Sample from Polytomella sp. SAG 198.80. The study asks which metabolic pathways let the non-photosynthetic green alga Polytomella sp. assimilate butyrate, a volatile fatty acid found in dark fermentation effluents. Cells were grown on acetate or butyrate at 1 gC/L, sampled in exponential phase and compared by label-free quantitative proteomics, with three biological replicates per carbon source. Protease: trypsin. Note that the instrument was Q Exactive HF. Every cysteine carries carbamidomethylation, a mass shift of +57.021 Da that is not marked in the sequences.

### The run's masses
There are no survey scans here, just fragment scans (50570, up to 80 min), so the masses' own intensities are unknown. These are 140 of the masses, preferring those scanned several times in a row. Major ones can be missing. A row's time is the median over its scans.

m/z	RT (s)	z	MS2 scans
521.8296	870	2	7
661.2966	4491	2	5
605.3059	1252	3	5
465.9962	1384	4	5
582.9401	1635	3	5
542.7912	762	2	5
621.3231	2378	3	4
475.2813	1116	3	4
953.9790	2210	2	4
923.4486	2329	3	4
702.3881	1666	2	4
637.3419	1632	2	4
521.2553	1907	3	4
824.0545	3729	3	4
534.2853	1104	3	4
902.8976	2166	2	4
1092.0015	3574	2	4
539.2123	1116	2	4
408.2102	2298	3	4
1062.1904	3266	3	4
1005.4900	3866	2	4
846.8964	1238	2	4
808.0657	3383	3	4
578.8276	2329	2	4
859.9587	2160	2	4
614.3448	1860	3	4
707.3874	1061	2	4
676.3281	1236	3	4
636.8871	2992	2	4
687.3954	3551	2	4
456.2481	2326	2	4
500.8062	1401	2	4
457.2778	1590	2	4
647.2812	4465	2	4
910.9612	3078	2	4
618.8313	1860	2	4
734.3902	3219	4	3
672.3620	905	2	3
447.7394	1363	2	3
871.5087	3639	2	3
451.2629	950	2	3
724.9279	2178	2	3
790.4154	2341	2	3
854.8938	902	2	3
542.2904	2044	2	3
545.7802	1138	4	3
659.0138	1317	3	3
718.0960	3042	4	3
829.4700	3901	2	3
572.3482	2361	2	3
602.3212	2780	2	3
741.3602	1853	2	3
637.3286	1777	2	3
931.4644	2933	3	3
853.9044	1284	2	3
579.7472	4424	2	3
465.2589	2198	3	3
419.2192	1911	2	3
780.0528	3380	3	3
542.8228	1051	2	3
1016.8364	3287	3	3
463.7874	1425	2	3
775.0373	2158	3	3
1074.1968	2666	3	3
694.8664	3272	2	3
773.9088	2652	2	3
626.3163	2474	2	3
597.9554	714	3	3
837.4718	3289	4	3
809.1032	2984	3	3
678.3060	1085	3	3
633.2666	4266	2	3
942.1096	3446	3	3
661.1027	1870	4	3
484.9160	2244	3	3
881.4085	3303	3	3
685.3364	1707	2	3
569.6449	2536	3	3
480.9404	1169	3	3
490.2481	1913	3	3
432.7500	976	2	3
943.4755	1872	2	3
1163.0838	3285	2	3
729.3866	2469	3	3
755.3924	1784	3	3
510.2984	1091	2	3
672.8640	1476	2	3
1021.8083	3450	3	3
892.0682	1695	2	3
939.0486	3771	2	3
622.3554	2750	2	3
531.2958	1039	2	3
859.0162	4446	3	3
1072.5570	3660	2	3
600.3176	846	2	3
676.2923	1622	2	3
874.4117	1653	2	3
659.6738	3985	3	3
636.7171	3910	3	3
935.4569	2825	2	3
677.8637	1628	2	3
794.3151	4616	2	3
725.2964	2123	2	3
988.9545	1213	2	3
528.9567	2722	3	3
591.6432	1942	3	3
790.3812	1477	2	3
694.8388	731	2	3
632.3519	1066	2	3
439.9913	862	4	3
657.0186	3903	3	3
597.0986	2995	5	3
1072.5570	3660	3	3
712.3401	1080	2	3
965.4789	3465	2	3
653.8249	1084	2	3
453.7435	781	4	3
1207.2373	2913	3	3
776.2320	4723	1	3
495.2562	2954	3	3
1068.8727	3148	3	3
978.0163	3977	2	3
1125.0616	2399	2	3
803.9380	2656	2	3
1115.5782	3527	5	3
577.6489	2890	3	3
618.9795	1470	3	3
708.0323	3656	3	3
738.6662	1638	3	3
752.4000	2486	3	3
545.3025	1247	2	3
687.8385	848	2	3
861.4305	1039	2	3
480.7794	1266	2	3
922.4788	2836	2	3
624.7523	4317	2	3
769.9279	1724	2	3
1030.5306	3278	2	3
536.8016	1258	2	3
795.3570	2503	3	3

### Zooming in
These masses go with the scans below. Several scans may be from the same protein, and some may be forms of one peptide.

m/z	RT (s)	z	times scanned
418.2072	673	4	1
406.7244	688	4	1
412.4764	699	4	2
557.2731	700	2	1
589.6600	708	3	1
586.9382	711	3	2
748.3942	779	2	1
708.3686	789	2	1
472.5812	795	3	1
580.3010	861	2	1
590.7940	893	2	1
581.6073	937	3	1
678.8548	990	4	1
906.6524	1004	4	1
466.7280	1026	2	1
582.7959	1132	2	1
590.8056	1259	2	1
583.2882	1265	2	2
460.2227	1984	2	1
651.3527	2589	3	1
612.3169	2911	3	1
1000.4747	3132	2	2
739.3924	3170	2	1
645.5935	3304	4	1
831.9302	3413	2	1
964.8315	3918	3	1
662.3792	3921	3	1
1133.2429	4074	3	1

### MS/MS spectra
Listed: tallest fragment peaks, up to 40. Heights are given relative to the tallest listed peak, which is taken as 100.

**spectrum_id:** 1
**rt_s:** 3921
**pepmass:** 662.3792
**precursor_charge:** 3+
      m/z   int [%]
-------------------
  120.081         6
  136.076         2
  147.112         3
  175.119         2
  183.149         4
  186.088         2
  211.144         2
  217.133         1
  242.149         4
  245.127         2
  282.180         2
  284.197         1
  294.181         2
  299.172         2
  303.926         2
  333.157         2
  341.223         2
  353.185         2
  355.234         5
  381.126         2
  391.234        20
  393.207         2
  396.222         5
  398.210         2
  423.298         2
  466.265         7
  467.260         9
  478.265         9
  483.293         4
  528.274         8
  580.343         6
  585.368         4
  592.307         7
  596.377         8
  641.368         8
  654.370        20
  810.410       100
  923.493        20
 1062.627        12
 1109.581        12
Ions assigned: 147.11 (y1 +K) | 294.18 (y2 +F) | 391.23 (y3 +P) | 478.27 (y4 +S) | 592.31 (y5 +N) | 810.41 (y7 +FA) | 923.49 (y8 +L) | 284.20 (b3 +IGL) | 355.23 (b4 +A) | 596.38 (b6 +LQ) | 1062.63 (b11) | 183.15 (int. PI-CO) | 186.09 (int. AN) | 211.14 (int. PI) | 217.13 (int. PF-CO) | 242.15 (int. LQ) | 245.13 (int. PF) | 282.18 (int. PIA) | 299.17 (int. IAN) | 333.16 (int. FAN) | 396.22 (int. PIAN) | 467.26 (int. PIANA) | 580.34 (int. PIANAL) | 120.08 (imm. F)
Ranking:
* IGLALQPIANALFANSPFK [highly likely, 90%]
* IGLAQLPIANALFANSPFK [less likely, 5%]
Protein: Glutamate--cysteine ligase (PPAR00522_LOCUS14924, A0A7S0V987, Polytomella parva)

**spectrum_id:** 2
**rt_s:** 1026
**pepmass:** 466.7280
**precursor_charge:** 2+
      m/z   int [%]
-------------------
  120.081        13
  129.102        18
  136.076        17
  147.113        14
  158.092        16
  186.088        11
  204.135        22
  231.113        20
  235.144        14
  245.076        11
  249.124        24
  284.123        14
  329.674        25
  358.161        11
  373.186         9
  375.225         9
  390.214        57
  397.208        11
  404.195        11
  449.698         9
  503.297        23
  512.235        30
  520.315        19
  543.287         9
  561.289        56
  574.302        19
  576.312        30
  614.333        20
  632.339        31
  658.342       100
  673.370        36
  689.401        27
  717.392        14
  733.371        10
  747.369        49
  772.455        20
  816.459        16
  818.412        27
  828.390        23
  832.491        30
Ions assigned: 147.11 (y1 +K) | 204.14 (y2 +G) | 390.21 (y3 +W) | 503.30 (y4 +I) | 632.34 (y5 +E) | 747.37 (y6 +D) | 818.41 (y7 +A) | 186.09 (b2 +NA) | 129.10 (y1-H2O) | 373.19 (y3-NH3) | 614.33 (y5-H2O) | 158.09 (a2) | 358.16 (int. DEI)
Ranking:
* NADEIWGK [almost certain, 99%]
Protein: Uncharacterized protein (PPAR00522_LOCUS7247, A0A7S0YDU0, Polytomella parva)

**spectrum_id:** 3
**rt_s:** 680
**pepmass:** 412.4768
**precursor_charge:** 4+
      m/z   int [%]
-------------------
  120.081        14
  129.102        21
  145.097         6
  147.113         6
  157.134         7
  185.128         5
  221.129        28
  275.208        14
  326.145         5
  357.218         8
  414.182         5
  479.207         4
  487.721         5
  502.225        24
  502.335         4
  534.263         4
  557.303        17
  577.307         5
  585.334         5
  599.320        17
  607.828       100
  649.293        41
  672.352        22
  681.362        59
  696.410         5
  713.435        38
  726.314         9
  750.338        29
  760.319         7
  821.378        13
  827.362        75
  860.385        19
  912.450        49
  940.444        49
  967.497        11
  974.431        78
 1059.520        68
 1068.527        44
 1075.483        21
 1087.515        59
Ions assigned: none
Ranking: not identified

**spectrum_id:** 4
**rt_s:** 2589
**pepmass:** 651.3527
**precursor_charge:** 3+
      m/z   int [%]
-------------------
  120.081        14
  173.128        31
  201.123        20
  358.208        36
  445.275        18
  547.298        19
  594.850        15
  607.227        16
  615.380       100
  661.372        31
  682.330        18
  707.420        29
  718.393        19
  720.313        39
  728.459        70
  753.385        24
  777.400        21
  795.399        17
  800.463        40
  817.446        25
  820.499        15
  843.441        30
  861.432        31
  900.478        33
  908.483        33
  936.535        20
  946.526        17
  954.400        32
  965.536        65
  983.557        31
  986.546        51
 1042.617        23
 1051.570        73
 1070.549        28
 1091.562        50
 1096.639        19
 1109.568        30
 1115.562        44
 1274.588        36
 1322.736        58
Ions assigned: 358.21 (y3 +PNK) | 707.42 (y6 +HIV) | 820.50 (y7 +I) | 983.56 (y8 +Y) | 1096.64 (y9 +L) | 1322.74 (y11 +PE) | 201.12 (b2 +SL) | 173.13 (a2)
Ranking:
* SLLDSNPELYIHIVPNK [highly likely, 90%]
Protein: Histidine kinase/HSP90-like ATPase domain-containing protein (PPAR00522_LOCUS4346, A0A7S0UNZ3, Polytomella parva)
Probable second peptide in the scan: FTPQHALLGGSLIGIAAVGK, charge 3, m/z 650.71; its peaks: 445.28 (y5) | 615.38 (y7) | 682.33 (b6) | 728.46 (y8) | 1042.62 (y12) | 1109.57 (b11)

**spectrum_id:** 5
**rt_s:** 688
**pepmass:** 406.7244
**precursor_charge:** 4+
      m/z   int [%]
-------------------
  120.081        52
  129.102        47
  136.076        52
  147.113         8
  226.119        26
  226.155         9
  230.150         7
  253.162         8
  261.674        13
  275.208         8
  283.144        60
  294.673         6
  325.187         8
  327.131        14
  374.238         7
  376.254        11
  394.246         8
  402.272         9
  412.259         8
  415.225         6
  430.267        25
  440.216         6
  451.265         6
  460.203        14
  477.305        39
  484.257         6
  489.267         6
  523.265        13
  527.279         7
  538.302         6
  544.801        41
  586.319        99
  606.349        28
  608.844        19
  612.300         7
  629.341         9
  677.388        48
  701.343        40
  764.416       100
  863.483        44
Ions assigned: 147.11 (y1 +K) | 275.21 (y2 +K) | 376.25 (y3 +T) | 477.31 (y4 +T) | 606.35 (y5 +E) | 677.39 (y6 +A) | 764.42 (y7 +S) | 863.48 (y8 +V) | 544.80 (y10 2+ +PQ) | 608.84 (y11 2+ +K) | 129.10 (y1-H2O) | 230.15 (y4-H2O 2+) | 294.67 (y5-H2O 2+) | 283.14 (a2) | 226.12 (int. PQ) | 226.16 (int. PK) | 325.19 (int. PQV) | 451.27 (int. PKPQ) | 612.30 (int. PQVSAE) | 120.08 (imm. F) | 136.08 (imm. Y)
Ranking:
* YFPKPQVSAETTKK [almost certain, 99%]
Protein: Uncharacterized protein (PPAR00522_LOCUS7247, A0A7S0YDU0, Polytomella parva)

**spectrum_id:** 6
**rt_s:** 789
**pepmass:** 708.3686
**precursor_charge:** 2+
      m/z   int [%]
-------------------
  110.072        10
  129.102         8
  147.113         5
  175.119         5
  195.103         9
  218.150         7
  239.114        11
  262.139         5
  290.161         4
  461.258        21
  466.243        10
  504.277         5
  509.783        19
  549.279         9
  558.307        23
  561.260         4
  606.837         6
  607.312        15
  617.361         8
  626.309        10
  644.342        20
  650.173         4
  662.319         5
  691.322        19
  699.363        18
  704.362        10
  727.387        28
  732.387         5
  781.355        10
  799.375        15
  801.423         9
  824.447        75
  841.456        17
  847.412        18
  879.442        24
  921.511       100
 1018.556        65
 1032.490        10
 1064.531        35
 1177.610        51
Ions assigned: 147.11 (y1 +K) | 262.14 (y2 +D) | 504.28 (y4 +NK) | 617.36 (y5 +L) | 732.39 (y6 +D) | 1064.53 (y9 +GQF) | 1177.61 (y10 +L) | 239.11 (b2 +HT) | 799.38 (b7) | 129.10 (y1-H2O) | 781.36 (b7-H2O) | 626.31 (b11-H2O 2+) | 699.36 (prec-H2O 2+) | 110.07 (imm. H)
Ranking:
* HTLGQFDLNKDK [almost certain, 99%]
Protein: Succinate dehydrogenase [ubiquinone] flavoprotein subunit, mitochondrial (PPAR00522_LOCUS1263, A0A7S0UQ10, Polytomella parva)

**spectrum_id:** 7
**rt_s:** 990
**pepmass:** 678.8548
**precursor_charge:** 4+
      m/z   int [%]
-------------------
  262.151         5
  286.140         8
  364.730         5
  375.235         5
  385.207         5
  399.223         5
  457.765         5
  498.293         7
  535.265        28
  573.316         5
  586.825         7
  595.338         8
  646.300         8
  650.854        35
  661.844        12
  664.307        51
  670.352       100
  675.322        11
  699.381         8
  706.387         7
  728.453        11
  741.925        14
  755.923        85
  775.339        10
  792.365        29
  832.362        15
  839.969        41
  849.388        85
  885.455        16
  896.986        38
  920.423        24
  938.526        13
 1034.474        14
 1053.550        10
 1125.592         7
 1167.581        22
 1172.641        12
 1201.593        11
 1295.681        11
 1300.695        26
Ions assigned: 262.15 (y2 +SR) | 375.24 (y3 +L) | 535.27 (y4 +C) | 664.31 (y5 +E) | 792.37 (y6 +Q) | 849.39 (y7 +G) | 920.42 (y8 +A) | 1034.47 (y9 +N) | 286.14 (b3 +VGE) | 385.21 (b4 +V) | 498.29 (b5 +L) | 938.53 (b9) | 1172.64 (b11 +PH) | 586.83 (b11 2+) | 1300.70 (b12 +Q) | 650.85 (b12 2+) | 699.38 (b13 2+ +P) | 755.92 (b14 2+ +L) | 839.97 (b16 2+ +PA) | 896.99 (b17 2+ +N) | 646.30 (y5-H2O) | 775.34 (y6-NH3) | 832.36 (y7-NH3) | 399.22 (int. GEVL) | 573.32 (int. PHQPL) | 675.32 (int. PNTPHQ)
Ranking:
* VGEVLKPNTPHQPLPANAGQECLSR [almost certain, 99%]
Protein: Succinate dehydrogenase [ubiquinone] flavoprotein subunit, mitochondrial (PPAR00522_LOCUS1263, A0A7S0UQ10, Polytomella parva)

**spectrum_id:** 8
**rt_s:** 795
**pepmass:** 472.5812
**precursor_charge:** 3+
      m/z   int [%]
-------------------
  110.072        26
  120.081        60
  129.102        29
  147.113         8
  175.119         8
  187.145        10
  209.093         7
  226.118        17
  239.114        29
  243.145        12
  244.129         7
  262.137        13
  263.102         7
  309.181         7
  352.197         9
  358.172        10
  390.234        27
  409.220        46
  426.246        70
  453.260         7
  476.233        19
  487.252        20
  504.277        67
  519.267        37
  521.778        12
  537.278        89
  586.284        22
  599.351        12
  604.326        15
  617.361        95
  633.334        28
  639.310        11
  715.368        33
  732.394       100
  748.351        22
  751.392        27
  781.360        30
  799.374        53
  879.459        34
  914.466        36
The same neutral mass as scan 6, at another charge and at about the same time. The peaks in common include that scan's b2, b7, y1, y2, y4, y5 and y6.
Ions assigned: 147.11 (y1 +K) | 262.14 (y2 +D) | 390.23 (y3 +K) | 504.28 (y4 +N) | 617.36 (y5 +L) | 309.18 (y5 2+) | 732.39 (y6 +D) | 879.46 (y7 +F) | 239.11 (b2 +HT) | 352.20 (b3 +L) | 409.22 (b4 +G) | 537.28 (b5 +Q) | 799.37 (b7 +FD) | 129.10 (y1-H2O) | 244.13 (y2-H2O) | 487.25 (y4-NH3) | 599.35 (y5-H2O) | 715.37 (y6-NH3) | 519.27 (b5-H2O) | 781.36 (b7-H2O) | 243.15 (int. NK) | 263.10 (int. FD) | 358.17 (int. NKD) | 110.07 (imm. H) | 120.08 (imm. F)
Ranking:
* HTLGQFDLNKDK [almost certain, 99%]
Protein: Succinate dehydrogenase [ubiquinone] flavoprotein subunit, mitochondrial (PPAR00522_LOCUS1263, A0A7S0UQ10, Polytomella parva)

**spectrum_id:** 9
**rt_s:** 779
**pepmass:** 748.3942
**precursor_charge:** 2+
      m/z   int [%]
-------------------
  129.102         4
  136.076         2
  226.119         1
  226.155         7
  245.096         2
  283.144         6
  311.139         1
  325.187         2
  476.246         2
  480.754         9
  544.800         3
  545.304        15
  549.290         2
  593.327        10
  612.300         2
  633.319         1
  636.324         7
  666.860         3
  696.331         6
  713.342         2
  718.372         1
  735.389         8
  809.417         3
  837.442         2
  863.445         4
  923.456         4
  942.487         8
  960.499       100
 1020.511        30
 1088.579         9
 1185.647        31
Compared with scan 5, this peptide measures about 128.09 Da lighter. Shifted by that mass, divided by the ion's charge: that scan's y6 to 549.29 (y5 here), y7 to 636.32 (y6 here), y8 to 735.39 (y7 here), y10 2+ to 480.75 (y9 2+ here), y11 2+ to 544.80 (y10 2+ here).
Ions assigned: 549.29 (y5) | 636.32 (y6 +S) | 735.39 (y7 +V) | 863.45 (y8 +Q) | 960.50 (y9 +P) | 480.75 (y9 2+) | 544.80 (y10 2+ +K) | 1185.65 (y11 +P) | 593.33 (y11 2+) | 666.86 (y12 2+ +F) | 311.14 (b2 +YF) | 129.10 (y1-H2O) | 942.49 (y9-H2O) | 283.14 (a2) | 226.12 (int. PQ) | 226.16 (int. PK) | 325.19 (int. PQV) | 612.30 (int. PQVSAE) | 136.08 (imm. Y)
Ranking:
* YFPKPQVSAETTK [almost certain, 99%]
Protein: Uncharacterized protein (PPAR00522_LOCUS7247, A0A7S0YDU0, Polytomella parva)
Probable second peptide in the scan: GTAPM[Oxidation]PNIGYGSNAK, charge 2, m/z 747.35; its peaks: 476.25 (y5) | 696.33 (y7) | 809.42 (y8) | 923.46 (y9) | 1020.51 (y10)

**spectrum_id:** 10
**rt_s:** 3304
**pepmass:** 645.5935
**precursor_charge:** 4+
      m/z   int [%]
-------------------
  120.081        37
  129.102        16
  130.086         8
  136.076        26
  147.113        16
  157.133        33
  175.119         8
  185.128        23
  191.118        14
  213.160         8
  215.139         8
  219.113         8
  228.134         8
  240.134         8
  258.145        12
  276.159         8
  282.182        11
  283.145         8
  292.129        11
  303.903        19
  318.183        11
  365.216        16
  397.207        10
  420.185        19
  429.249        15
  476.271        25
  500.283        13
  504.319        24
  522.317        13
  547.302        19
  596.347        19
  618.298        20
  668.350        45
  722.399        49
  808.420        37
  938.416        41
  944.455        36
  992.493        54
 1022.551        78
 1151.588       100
Ions assigned: 147.11 (y1 +K) | 476.27 (y4 +SLE) | 808.42 (y7 +NFA) | 1022.55 (y9 +TL) | 1151.59 (y10 +E) | 185.13 (b2 +AL) | 129.10 (y1-H2O) | 130.09 (y1-NH3) | 258.15 (y2-H2O) | 157.13 (a2) | 191.12 (int. AF-CO) | 215.14 (int. TL) | 219.11 (int. AF) | 228.13 (int. LN) | 292.13 (int. YQ) | 420.19 (int. YQQ) | 120.08 (imm. F) | 136.08 (imm. Y)
Ranking:
* ALAFYQQLKDHLETLNFASLEK [highly likely, 90%]
Protein: Uncharacterized protein (PPAR00522_LOCUS7130, A0A7S0UW77, Polytomella parva)

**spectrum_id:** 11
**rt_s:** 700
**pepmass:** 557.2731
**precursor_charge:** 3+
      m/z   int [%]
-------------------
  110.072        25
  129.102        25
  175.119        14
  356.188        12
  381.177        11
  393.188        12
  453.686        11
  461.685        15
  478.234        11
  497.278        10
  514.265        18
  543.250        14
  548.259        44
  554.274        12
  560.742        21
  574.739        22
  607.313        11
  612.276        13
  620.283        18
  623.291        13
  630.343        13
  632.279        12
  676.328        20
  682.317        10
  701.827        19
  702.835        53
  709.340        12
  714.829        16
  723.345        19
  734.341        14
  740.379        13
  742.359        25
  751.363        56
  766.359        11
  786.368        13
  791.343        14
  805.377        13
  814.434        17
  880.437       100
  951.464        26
Ions assigned: 548.26 (y5) | 676.33 (y7 +GA) | 791.34 (y8 +D) | 356.19 (b6 2+) | 110.07 (imm. H)
Ranking:
* VAKEWPPADGAPASHH [highly likely, 90%]
Protein: Uncharacterized protein (PPAR00522_LOCUS7247, A0A7S0YDU0, Polytomella parva)

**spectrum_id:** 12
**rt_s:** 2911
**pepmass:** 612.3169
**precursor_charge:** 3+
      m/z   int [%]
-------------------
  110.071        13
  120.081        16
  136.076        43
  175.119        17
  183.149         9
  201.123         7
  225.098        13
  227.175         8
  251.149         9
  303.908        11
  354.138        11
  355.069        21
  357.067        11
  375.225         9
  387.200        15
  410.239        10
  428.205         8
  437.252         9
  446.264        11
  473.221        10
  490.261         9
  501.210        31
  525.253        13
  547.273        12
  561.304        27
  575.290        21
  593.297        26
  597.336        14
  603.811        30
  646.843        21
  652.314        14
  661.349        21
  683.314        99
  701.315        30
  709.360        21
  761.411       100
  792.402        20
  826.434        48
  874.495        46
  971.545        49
Ions assigned: 375.23 (y3 +VEK) | 561.30 (y4 +W) | 761.41 (y6 +SL) | 874.50 (y7 +I) | 971.55 (y8 +P) | 225.10 (b2 +HS) | 354.14 (b3 +E) | 501.21 (b4 +F) | 701.32 (b6 +IS) | 683.31 (b6-H2O) | 201.12 (int. IS) | 387.20 (int. SLW) | 597.34 (int. PISLW) | 110.07 (imm. H) | 120.08 (imm. F) | 136.08 (imm. Y)
Ranking:
* HSEFISYPISLWVEK [almost certain, 99%]
Protein: Histidine kinase/HSP90-like ATPase domain-containing protein (PPAR00522_LOCUS4346, A0A7S0UNZ3, Polytomella parva)

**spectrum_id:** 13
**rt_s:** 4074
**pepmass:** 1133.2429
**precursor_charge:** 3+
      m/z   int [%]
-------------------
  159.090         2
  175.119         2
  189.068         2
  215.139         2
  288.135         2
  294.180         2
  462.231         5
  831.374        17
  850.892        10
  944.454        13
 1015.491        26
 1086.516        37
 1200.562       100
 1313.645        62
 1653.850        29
Ions assigned: 175.12 (y1 +R) | 462.23 (y4 +SAE) | 831.37 (y7 +TMH) | 944.45 (y8 +I) | 1015.49 (y9 +A) | 1086.52 (y10 +A) | 1200.56 (y11 +N) | 1313.65 (y12 +I) | 1653.85 (y15 +NLL) | 189.07 (b2 +GM) | 288.14 (b3 +V) | 215.14 (int. TL) | 159.09 (imm. W)
Ranking:
* GMVWNTDLIETLELENLLINAAITMHSAER [highly likely, 90%]
Protein: Succinate dehydrogenase [ubiquinone] flavoprotein subunit, mitochondrial (PPAR00522_LOCUS1263, A0A7S0UQ10, Polytomella parva)

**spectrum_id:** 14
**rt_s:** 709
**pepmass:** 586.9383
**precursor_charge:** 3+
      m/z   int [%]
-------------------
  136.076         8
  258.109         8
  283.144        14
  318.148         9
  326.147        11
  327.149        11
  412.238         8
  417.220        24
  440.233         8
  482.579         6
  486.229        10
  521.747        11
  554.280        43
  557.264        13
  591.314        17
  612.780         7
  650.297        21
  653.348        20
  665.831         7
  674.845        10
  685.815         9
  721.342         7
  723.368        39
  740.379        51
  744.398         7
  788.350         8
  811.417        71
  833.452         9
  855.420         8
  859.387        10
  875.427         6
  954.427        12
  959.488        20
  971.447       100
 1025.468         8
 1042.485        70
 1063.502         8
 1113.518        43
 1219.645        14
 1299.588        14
Ions assigned: 417.22 (y4) | 554.28 (y5 +H) | 653.35 (y6 +V) | 740.38 (y7 +S) | 811.42 (y8 +A) | 971.45 (y9 +C) | 486.23 (y9 2+) | 1042.49 (y10 +A) | 521.75 (y10 2+) | 1113.52 (y11 +A) | 557.26 (y11 2+) | 1299.59 (y13 +GE) | 650.30 (y13 2+) | 685.82 (y14 2+ +A) | 318.15 (b3 +GLM[Oxidation]) | 954.43 (y9-NH3) | 1025.47 (y10-NH3) | 612.78 (y12-H2O 2+) | 258.11 (int. AGE)
Ranking:
* GLM[Oxidation]AAGEAACASVHGANR [almost certain, 99%]
Protein: Succinate dehydrogenase [ubiquinone] flavoprotein subunit, mitochondrial (PPAR00522_LOCUS1263, A0A7S0UQ10, Polytomella parva)

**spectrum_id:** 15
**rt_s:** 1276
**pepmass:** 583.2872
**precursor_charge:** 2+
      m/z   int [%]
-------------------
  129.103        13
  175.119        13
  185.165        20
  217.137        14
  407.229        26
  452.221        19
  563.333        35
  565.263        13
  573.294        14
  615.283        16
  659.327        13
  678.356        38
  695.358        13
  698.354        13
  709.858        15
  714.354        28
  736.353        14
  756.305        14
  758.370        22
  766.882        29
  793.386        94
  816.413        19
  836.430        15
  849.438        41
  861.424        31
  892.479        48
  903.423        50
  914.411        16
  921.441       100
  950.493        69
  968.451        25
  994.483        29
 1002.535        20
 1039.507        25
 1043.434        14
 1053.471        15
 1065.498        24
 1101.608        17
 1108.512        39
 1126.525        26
Ions assigned: 175.12 (y1 +R) | 563.33 (y5) | 678.36 (y6 +D) | 793.39 (y7 +N[Deamidated]) | 921.44 (y8 +Q) | 903.42 (y8-H2O) | 452.22 (y8-H2O 2+) | 217.14 (a2)
Ranking:
* IMQN[Deamidated]DAAVFR [almost certain, 99%]
Protein: Succinate dehydrogenase [ubiquinone] flavoprotein subunit, mitochondrial (PPAR00522_LOCUS1263, A0A7S0UQ10, Polytomella parva)

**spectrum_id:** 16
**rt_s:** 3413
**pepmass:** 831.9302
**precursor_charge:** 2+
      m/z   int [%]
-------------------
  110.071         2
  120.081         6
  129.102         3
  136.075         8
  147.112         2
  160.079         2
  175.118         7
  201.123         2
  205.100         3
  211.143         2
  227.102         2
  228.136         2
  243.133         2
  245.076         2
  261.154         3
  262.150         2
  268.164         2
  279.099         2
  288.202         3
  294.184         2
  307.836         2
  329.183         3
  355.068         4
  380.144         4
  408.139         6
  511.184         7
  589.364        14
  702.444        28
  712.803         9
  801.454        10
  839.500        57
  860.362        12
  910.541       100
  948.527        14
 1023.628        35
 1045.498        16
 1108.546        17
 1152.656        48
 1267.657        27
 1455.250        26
Ions assigned: 175.12 (y1 +R) | 288.20 (y2 +L) | 589.36 (y5 +LST) | 702.44 (y6 +I) | 839.50 (y7 +H) | 910.54 (y8 +A) | 1023.63 (y9 +I) | 1152.66 (y10 +E) | 511.18 (b4) | 205.10 (a2) | 201.12 (int. LS) | 243.13 (int. EI) | 245.08 (int. DE) | 380.14 (int. TYD) | 408.14 (int. YDE) | 110.07 (imm. H) | 136.08 (imm. Y)
Ranking:
* MTYDEIAHILSTLR [almost certain, 99%]
Protein: Glutamate--cysteine ligase (PPAR00522_LOCUS14924, A0A7S0V987, Polytomella parva)

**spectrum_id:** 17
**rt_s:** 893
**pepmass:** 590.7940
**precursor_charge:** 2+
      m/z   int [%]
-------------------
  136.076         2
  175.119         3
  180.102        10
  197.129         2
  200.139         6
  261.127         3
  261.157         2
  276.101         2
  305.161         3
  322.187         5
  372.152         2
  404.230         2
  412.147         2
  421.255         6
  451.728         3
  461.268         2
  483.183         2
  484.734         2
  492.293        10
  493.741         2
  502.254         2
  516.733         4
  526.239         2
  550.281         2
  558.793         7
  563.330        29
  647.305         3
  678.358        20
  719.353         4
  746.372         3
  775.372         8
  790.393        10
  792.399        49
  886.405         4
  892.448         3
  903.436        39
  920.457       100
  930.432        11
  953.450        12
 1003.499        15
Relative to scan 15, the neutral mass is about 15.01 Da heavier. Shared peaks include scan 15's y1, y5 and y6.
Ions assigned: 175.12 (y1 +R) | 322.19 (y2 +F) | 421.26 (y3 +V) | 492.29 (y4 +A) | 563.33 (y5 +A) | 678.36 (y6 +D) | 792.40 (y7 +N) | 920.46 (y8 +Q) | 261.13 (b2 +IM[Oxidation]) | 305.16 (y2-NH3) | 404.23 (y3-NH3) | 775.37 (y7-NH3) | 903.44 (y8-NH3) | 451.73 (y8-H2O 2+) | 1003.50 (y9-CH4SO) | 197.13 (b2-CH4SO) | 558.79 (prec-CH4SO 2+) | 276.10 (int. M[Oxidation]Q) | 372.15 (int. NDAA)
Ranking:
* IM[Oxidation]QNDAAVFR [almost certain, 99%]
Protein: Succinate dehydrogenase [ubiquinone] flavoprotein subunit, mitochondrial (PPAR00522_LOCUS1263, A0A7S0UQ10, Polytomella parva)

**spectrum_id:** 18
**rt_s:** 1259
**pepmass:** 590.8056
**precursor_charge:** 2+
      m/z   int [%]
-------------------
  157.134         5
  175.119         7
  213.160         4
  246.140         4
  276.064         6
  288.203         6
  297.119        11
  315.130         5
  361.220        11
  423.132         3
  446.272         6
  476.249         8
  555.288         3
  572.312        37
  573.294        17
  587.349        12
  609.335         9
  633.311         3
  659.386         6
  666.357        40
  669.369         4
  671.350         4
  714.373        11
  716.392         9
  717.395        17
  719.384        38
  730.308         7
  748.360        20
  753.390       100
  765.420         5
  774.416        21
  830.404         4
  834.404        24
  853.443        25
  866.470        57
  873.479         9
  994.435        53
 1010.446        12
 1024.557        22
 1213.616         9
Ions assigned: 175.12 (y1 +R) | 446.27 (y4 +LSA) | 609.34 (y5 +Y) | 666.36 (y6 +G) | 753.39 (y7 +S) | 866.47 (y8 +L) | 315.13 (b3 +EGQ) | 297.12 (b3-H2O) | 830.40 (b8-H2O)
Ranking:
* EGQLSGYLSAR [highly likely, 90%]
Protein: Glutamate--cysteine ligase (PPAR00522_LOCUS14924, A0A7S0V987, Polytomella parva)

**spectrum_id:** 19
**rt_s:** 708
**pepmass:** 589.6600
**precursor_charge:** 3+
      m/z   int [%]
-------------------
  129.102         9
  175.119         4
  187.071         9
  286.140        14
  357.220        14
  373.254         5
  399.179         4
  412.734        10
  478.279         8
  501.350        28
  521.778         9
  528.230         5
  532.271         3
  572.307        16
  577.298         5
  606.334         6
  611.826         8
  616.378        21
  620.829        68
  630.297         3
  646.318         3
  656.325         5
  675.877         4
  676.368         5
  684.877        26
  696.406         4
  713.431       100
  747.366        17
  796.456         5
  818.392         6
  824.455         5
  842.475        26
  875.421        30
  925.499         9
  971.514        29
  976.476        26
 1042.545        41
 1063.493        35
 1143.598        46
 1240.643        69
Ions assigned: 175.12 (y1 +R) | 373.25 (y3 +VV) | 501.35 (y4 +K) | 616.38 (y5 +D) | 713.43 (y6 +P) | 357.22 (y6 2+) | 842.48 (y7 +E) | 971.51 (y8 +E) | 1042.55 (y9 +A) | 521.78 (y9 2+) | 1143.60 (y10 +T) | 572.31 (y10 2+) | 1240.64 (y11 +P) | 620.83 (y11 2+) | 684.88 (y12 2+ +K) | 187.07 (b2 +GE) | 286.14 (b3 +V) | 796.46 (b8) | 925.50 (b9 +E) | 696.41 (y6-NH3) | 824.46 (y7-H2O) | 412.73 (y7-H2O 2+) | 611.83 (y11-H2O 2+) | 675.88 (y12-H2O 2+) | 676.37 (y12-NH3 2+) | 528.23 (int. PTAEE)
Ranking:
* GEVLKPTAEEPDKVVR [almost certain, 99%]
Protein: Succinate dehydrogenase [ubiquinone] flavoprotein subunit, mitochondrial (PPAR00522_LOCUS1263, A0A7S0UQ10, Polytomella parva)

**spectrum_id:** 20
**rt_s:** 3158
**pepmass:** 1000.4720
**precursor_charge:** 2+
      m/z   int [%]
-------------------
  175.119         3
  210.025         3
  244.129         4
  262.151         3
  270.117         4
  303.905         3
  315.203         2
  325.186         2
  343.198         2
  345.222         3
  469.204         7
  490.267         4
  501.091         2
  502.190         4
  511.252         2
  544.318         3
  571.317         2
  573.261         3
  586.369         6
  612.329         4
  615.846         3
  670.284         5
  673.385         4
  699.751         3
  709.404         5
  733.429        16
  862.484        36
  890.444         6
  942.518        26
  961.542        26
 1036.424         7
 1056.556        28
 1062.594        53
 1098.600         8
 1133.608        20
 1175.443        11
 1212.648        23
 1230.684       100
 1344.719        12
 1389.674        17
Ions assigned: none
Ranking: no peptide assigned

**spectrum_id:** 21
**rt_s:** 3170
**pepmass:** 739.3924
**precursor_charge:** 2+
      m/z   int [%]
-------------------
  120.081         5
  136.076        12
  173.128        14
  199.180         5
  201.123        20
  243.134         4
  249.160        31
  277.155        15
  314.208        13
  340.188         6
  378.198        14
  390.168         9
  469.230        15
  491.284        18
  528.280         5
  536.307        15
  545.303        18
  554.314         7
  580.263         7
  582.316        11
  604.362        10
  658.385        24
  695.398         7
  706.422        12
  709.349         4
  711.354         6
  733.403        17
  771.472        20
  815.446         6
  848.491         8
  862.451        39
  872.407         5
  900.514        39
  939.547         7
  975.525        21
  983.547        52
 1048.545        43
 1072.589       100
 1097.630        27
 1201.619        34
Ions assigned: 378.20 (y4) | 491.28 (y5 +L) | 604.36 (y6 +I) | 733.40 (y7 +E) | 862.45 (y8 +E) | 975.53 (y9 +L) | 1072.59 (y10 +P) | 1201.62 (y11 +E) | 277.16 (b2 +YL) | 528.28 (y10-NH3 2+) | 249.16 (a2) | 173.13 (int. LS-CO) | 201.12 (int. LS) | 243.13 (int. LE) | 314.21 (int. ILS) | 340.19 (int. LEP) | 469.23 (int. EPLE) | 582.32 (int. PLEEI) | 695.40 (int. PLEEIL) | 136.08 (imm. Y)
Ranking:
* YLEPLEEILSSGK [almost certain, 99%]
Protein: Glutamate--cysteine ligase (PPAR00522_LOCUS14924, A0A7S0V987, Polytomella parva)

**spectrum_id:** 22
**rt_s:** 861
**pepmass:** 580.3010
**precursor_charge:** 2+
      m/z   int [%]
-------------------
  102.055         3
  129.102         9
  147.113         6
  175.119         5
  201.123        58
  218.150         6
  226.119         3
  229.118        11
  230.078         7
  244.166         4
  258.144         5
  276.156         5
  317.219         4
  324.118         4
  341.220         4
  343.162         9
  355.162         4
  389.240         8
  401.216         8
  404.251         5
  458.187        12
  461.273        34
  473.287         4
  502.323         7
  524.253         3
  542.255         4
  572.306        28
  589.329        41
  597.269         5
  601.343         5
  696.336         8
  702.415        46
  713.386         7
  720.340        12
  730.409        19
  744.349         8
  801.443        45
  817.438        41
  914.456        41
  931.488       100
Ions assigned: 147.11 (y1 +K) | 218.15 (y2 +A) | 317.22 (y3 +V) | 404.25 (y4 +S) | 461.27 (y5 +G) | 589.33 (y6 +Q) | 702.42 (y7 +I) | 817.44 (y8 +D) | 931.49 (y9 +N) | 229.12 (b2 +DI) | 343.16 (b3 +N) | 458.19 (b4 +D) | 129.10 (y1-H2O) | 572.31 (y6-NH3) | 914.46 (y9-NH3) | 201.12 (a2) | 230.08 (int. ND) | 258.14 (int. SVA)
Ranking:
* DINDIQGSVAK [almost certain, 99%]
Protein: Uncharacterized protein (PPAR00522_LOCUS401, A0A7S0UJE5, Polytomella parva)

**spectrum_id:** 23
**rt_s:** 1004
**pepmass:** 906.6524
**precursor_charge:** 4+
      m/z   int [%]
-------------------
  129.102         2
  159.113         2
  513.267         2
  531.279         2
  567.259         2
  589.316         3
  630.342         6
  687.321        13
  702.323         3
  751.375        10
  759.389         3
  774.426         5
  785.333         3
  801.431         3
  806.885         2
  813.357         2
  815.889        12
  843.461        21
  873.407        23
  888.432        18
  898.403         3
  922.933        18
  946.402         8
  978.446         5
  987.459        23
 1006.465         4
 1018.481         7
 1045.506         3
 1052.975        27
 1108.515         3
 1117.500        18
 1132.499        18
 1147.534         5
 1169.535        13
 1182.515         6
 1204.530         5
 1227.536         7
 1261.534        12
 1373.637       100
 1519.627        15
Ions assigned: 589.32 (y5) | 774.43 (y7 +GK) | 1147.53 (y10 +EDE) | 1373.64 (y12 +PE) | 687.32 (y12 2+) | 751.38 (y13 2+ +K) | 815.89 (y14 2+ +E) | 873.41 (y15 2+ +D) | 922.93 (y16 2+ +V) | 987.46 (y17 2+ +E) | 1052.98 (y18 2+ +M) | 702.32 (y18 3+) | 1117.50 (y19 2+ +E) | 531.28 (b5) | 630.34 (b6 +V) | 759.39 (b7 +E) | 888.43 (b8 +E) | 1132.50 (b10 +ED) | 1261.53 (b11 +E) | 1519.63 (b13 +EE) | 129.10 (y1-H2O) | 806.89 (y14-H2O 2+) | 978.45 (y17-H2O 2+) | 1108.52 (y19-H2O 2+) | 513.27 (b5-H2O) | 159.11 (a2)
Ranking:
* SVSKEVEEEDEEEMEVDEKPEEDEGKIEEAK [almost certain, 99%]
Protein: Histidine kinase/HSP90-like ATPase domain-containing protein (PPAR00522_LOCUS4346, A0A7S0UNZ3, Polytomella parva)

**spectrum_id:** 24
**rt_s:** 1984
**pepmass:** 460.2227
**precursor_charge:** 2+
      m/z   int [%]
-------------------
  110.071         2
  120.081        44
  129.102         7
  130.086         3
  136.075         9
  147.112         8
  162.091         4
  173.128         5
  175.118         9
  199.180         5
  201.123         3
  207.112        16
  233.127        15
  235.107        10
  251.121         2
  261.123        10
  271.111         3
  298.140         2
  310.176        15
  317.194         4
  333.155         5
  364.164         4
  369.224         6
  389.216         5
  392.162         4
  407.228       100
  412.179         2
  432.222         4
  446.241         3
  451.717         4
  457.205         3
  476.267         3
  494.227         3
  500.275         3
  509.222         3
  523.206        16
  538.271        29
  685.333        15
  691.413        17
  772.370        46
Ions assigned: 147.11 (y1 +K) | 310.18 (y2 +Y) | 407.23 (y3 +P) | 538.27 (y4 +M) | 685.33 (y5 +F) | 772.37 (y6 +S) | 235.11 (b2 +FS) | 129.10 (y1-H2O) | 130.09 (y1-NH3) | 389.22 (y3-H2O) | 261.12 (y4-NH3 2+) | 364.16 (b3-H2O) | 207.11 (a2) | 392.16 (int. MPY) | 120.08 (imm. F) | 136.08 (imm. Y)
Ranking:
* FSFMPYK [almost certain, 99%]
Protein: CRM domain-containing protein (PPAR00522_LOCUS16781, A0A7S0V9B6, Polytomella parva)

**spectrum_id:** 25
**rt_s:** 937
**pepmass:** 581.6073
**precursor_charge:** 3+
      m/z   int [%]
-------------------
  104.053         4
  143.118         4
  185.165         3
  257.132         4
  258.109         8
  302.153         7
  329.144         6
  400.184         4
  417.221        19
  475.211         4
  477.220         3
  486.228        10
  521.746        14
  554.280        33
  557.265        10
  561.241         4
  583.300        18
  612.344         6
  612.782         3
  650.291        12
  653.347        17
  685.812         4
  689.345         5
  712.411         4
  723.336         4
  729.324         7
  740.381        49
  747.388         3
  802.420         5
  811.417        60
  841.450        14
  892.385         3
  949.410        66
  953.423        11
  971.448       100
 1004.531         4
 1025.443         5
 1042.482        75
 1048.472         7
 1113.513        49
Compared with scan 14, the neutral mass is about 15.99 Da lighter. Recurring here: scan 14's y9, y9 2+, y10, y10 2+, y11, y11 2+, y13 2+ and y14 2+. Shifted by that mass: scan 14's b3 to 302.15.
Ions assigned: 417.22 (y4) | 554.28 (y5 +H) | 653.35 (y6 +V) | 740.38 (y7 +S) | 811.42 (y8 +A) | 971.45 (y9 +C) | 486.23 (y9 2+) | 1042.48 (y10 +A) | 521.75 (y10 2+) | 1113.51 (y11 +A) | 557.27 (y11 2+) | 650.29 (y13 2+ +GE) | 685.81 (y14 2+ +A) | 302.15 (b3 +GLM) | 477.22 (y9-H2O 2+) | 612.78 (y12-H2O 2+) | 143.12 (a2) | 258.11 (int. AGE) | 329.14 (int. AAGE) | 104.05 (imm. M)
Ranking:
* GLMAAGEAACASVHGANR [almost certain, 99%]
Protein: Succinate dehydrogenase [ubiquinone] flavoprotein subunit, mitochondrial (PPAR00522_LOCUS1263, A0A7S0UQ10, Polytomella parva)
Probable second peptide in the scan: IVGYCAHWR, charge 2, m/z 581.29; its peaks: 729.32 (y5) | 892.39 (y6) | 949.41 (y7) | 1048.47 (y8)

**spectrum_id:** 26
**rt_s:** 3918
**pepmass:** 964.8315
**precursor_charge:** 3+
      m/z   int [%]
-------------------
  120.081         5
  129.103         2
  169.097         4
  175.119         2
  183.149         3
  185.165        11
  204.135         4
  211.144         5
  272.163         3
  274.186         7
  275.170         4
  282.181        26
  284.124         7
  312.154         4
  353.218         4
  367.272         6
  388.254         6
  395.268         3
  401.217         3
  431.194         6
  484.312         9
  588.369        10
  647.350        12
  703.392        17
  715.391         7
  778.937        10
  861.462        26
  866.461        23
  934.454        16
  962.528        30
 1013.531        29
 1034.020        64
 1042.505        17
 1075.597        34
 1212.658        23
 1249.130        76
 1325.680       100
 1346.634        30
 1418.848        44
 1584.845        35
Ions assigned: 175.12 (y1 +R) | 274.19 (y2 +V) | 647.35 (y5 +FPE) | 962.53 (y8 +TTI) | 1212.66 (y10 +HL) | 1249.13 (y22 2+) | 211.14 (b2 +LP) | 282.18 (b3 +A) | 395.27 (b4 +L) | 183.15 (a2) | 367.27 (a4) | 284.12 (int. PGE) | 431.19 (int. PGEF) | 120.08 (imm. F)
Ranking:
* LPALPGEFPSIADWANHLTTIFPEVR at M+1 [highly likely, 90%]
Protein: Glutamate--cysteine ligase (PPAR00522_LOCUS14924, A0A7S0V987, Polytomella parva)

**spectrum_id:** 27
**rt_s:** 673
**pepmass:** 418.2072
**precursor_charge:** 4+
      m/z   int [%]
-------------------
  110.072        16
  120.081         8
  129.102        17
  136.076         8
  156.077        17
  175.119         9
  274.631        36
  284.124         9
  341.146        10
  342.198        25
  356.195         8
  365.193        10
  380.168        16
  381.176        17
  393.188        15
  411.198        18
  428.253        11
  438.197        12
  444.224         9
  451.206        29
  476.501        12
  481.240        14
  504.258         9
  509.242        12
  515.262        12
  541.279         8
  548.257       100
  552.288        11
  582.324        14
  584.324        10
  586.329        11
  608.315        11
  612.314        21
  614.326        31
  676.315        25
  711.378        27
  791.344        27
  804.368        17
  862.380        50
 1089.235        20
Same neutral mass as scan 11, in a different charge state and at about the same time. The peaks in common include that scan's b6 2+, y5, y7 and y8.
Ions assigned: 156.08 (y1 +H) | 380.17 (y3 +SH) | 451.21 (y4 +A) | 548.26 (y5 +P) | 274.63 (y5 2+) | 676.32 (y7 +GA) | 791.34 (y8 +D) | 862.38 (y9 +A) | 428.25 (b4) | 614.33 (b5 +W) | 711.38 (b6 +P) | 356.20 (b6 2+) | 284.12 (int. PAD) | 341.15 (int. PADG) | 381.18 (int. PPAD) | 393.19 (int. PASH) | 438.20 (int. PPADG) | 444.22 (int. KEW) | 515.26 (int. AKEW) | 541.28 (int. KEWP) | 110.07 (imm. H)
Ranking:
* VAKEWPPADGAPASHH [almost certain, 99%]
Protein: Uncharacterized protein (PPAR00522_LOCUS7247, A0A7S0YDU0, Polytomella parva)

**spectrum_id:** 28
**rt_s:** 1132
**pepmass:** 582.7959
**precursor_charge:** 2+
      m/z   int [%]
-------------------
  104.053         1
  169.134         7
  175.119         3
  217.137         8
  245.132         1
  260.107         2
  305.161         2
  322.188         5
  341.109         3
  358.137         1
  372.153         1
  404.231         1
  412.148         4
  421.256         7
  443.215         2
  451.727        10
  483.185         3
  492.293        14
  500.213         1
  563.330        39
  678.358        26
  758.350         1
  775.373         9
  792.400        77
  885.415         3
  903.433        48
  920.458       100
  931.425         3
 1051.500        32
Relative to scan 15, this peptide measures about 0.98 Da lighter. Recurring here: that scan's y1, y5 and y6. Moved by the same mass: scan 15's y7 to 792.40, y8 to 920.46.
Ions assigned: 175.12 (y1 +R) | 322.19 (y2 +F) | 421.26 (y3 +V) | 492.29 (y4 +A) | 563.33 (y5 +A) | 678.36 (y6 +D) | 792.40 (y7 +N) | 920.46 (y8 +Q) | 1051.50 (y9 +M) | 245.13 (b2 +IM) | 305.16 (y2-NH3) | 404.23 (y3-NH3) | 775.37 (y7-NH3) | 903.43 (y8-NH3) | 451.73 (y8-H2O 2+) | 217.14 (a2) | 260.11 (int. MQ) | 358.14 (int. QND) | 372.15 (int. NDAA) | 104.05 (imm. M)
Ranking:
* IMQNDAAVFR [almost certain, 99%]
Protein: Succinate dehydrogenase [ubiquinone] flavoprotein subunit, mitochondrial (PPAR00522_LOCUS1263, A0A7S0UQ10, Polytomella parva)

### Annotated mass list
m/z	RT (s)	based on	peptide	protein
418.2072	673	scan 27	VAKEWPPADGAPASHH	Uncharacterized protein (A0A7S0YDU0)
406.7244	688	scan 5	YFPKPQVSAETTKK	Uncharacterized protein (A0A7S0YDU0)
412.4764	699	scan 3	unknown	-
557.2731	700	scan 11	VAKEWPPADGAPASHH	Uncharacterized protein (A0A7S0YDU0)
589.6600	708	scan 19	GEVLKPTAEEPDKVVR	Succinate dehydrogenase [ubiquinone] flavoprotein subunit, mitochondrial (A0A7S0UQ10)
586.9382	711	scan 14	GLM[Oxidation]AAGEAACASVHGANR	Succinate dehydrogenase [ubiquinone] flavoprotein subunit, mitochondrial (A0A7S0UQ10)
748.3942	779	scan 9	YFPKPQVSAETTK	Uncharacterized protein (A0A7S0YDU0)
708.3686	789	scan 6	HTLGQFDLNKDK	Succinate dehydrogenase [ubiquinone] flavoprotein subunit, mitochondrial (A0A7S0UQ10)
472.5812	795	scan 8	HTLGQFDLNKDK	Succinate dehydrogenase [ubiquinone] flavoprotein subunit, mitochondrial (A0A7S0UQ10)
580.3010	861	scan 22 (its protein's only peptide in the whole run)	DINDIQGSVAK	Uncharacterized protein (A0A7S0UJE5) (rests on one peptide)
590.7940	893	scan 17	IM[Oxidation]QNDAAVFR	Succinate dehydrogenase [ubiquinone] flavoprotein subunit, mitochondrial (A0A7S0UQ10)
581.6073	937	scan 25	GLMAAGEAACASVHGANR	Succinate dehydrogenase [ubiquinone] flavoprotein subunit, mitochondrial (A0A7S0UQ10)
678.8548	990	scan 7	VGEVLKPNTPHQPLPANAGQECLSR	Succinate dehydrogenase [ubiquinone] flavoprotein subunit, mitochondrial (A0A7S0UQ10)
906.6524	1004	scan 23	SVSKEVEEEDEEEMEVDEKPEEDEGKIEEAK	Histidine kinase/HSP90-like ATPase domain-containing protein (A0A7S0UNZ3)
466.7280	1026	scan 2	NADEIWGK	Uncharacterized protein (A0A7S0YDU0)
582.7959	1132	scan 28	IMQNDAAVFR	Succinate dehydrogenase [ubiquinone] flavoprotein subunit, mitochondrial (A0A7S0UQ10)
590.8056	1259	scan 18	EGQLSGYLSAR	Glutamate--cysteine ligase (A0A7S0V987)
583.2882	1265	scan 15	IMQN[Deamidated]DAAVFR	Succinate dehydrogenase [ubiquinone] flavoprotein subunit, mitochondrial (A0A7S0UQ10)
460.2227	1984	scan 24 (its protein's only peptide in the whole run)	FSFMPYK	CRM domain-containing protein (A0A7S0V9B6) (rests on one peptide)
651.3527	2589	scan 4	SLLDSNPELYIHIVPNK	Histidine kinase/HSP90-like ATPase domain-containing protein (A0A7S0UNZ3)
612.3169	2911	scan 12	HSEFISYPISLWVEK	Histidine kinase/HSP90-like ATPase domain-containing protein (A0A7S0UNZ3)
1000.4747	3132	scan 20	unknown	-
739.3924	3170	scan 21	YLEPLEEILSSGK	Glutamate--cysteine ligase (A0A7S0V987)
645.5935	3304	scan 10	ALAFYQQLKDHLETLNFASLEK	Uncharacterized protein (A0A7S0UW77)
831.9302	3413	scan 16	MTYDEIAHILSTLR	Glutamate--cysteine ligase (A0A7S0V987)
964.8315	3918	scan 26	LPALPGEFPSIADWANHLTTIFPEVR at M+1	Glutamate--cysteine ligase (A0A7S0V987)
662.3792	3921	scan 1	IGLALQPIANALFANSPFK	Glutamate--cysteine ligase (A0A7S0V987)
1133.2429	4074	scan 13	GMVWNTDLIETLELENLLINAAITMHSAER	Succinate dehydrogenase [ubiquinone] flavoprotein subunit, mitochondrial (A0A7S0UQ10)

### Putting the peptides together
- Scans 1, 16, 18, 21 and 26: 5 peptides of Glutamate--cysteine ligase (PPAR00522_LOCUS14924, A0A7S0V987, Polytomella parva). These scans cover residues 88-101, 232-261, 323-348 and 444-456 of its 483 residues.
- Scans 2, 5, 9, 11 and 27: 4 peptides of Uncharacterized protein (PPAR00522_LOCUS7247, A0A7S0YDU0, Polytomella parva). These scans cover residues 25-46 and 110-125 of its 125 residues.
- Scans 4, 12 and 23: 3 peptides of Histidine kinase/HSP90-like ATPase domain-containing protein (PPAR00522_LOCUS4346, A0A7S0UNZ3, Polytomella parva). These scans cover residues 55-71 and 198-243 of its 274 residues.
- Scans 6, 7, 8, 13, 14, 15, 17, 19, 25 and 28: 6 peptides of Succinate dehydrogenase [ubiquinone] flavoprotein subunit, mitochondrial (PPAR00522_LOCUS1263, A0A7S0UQ10, Polytomella parva). These scans cover residues 394-427, 447-471, 494-503, 531-560 and 584-595 of its 623 residues.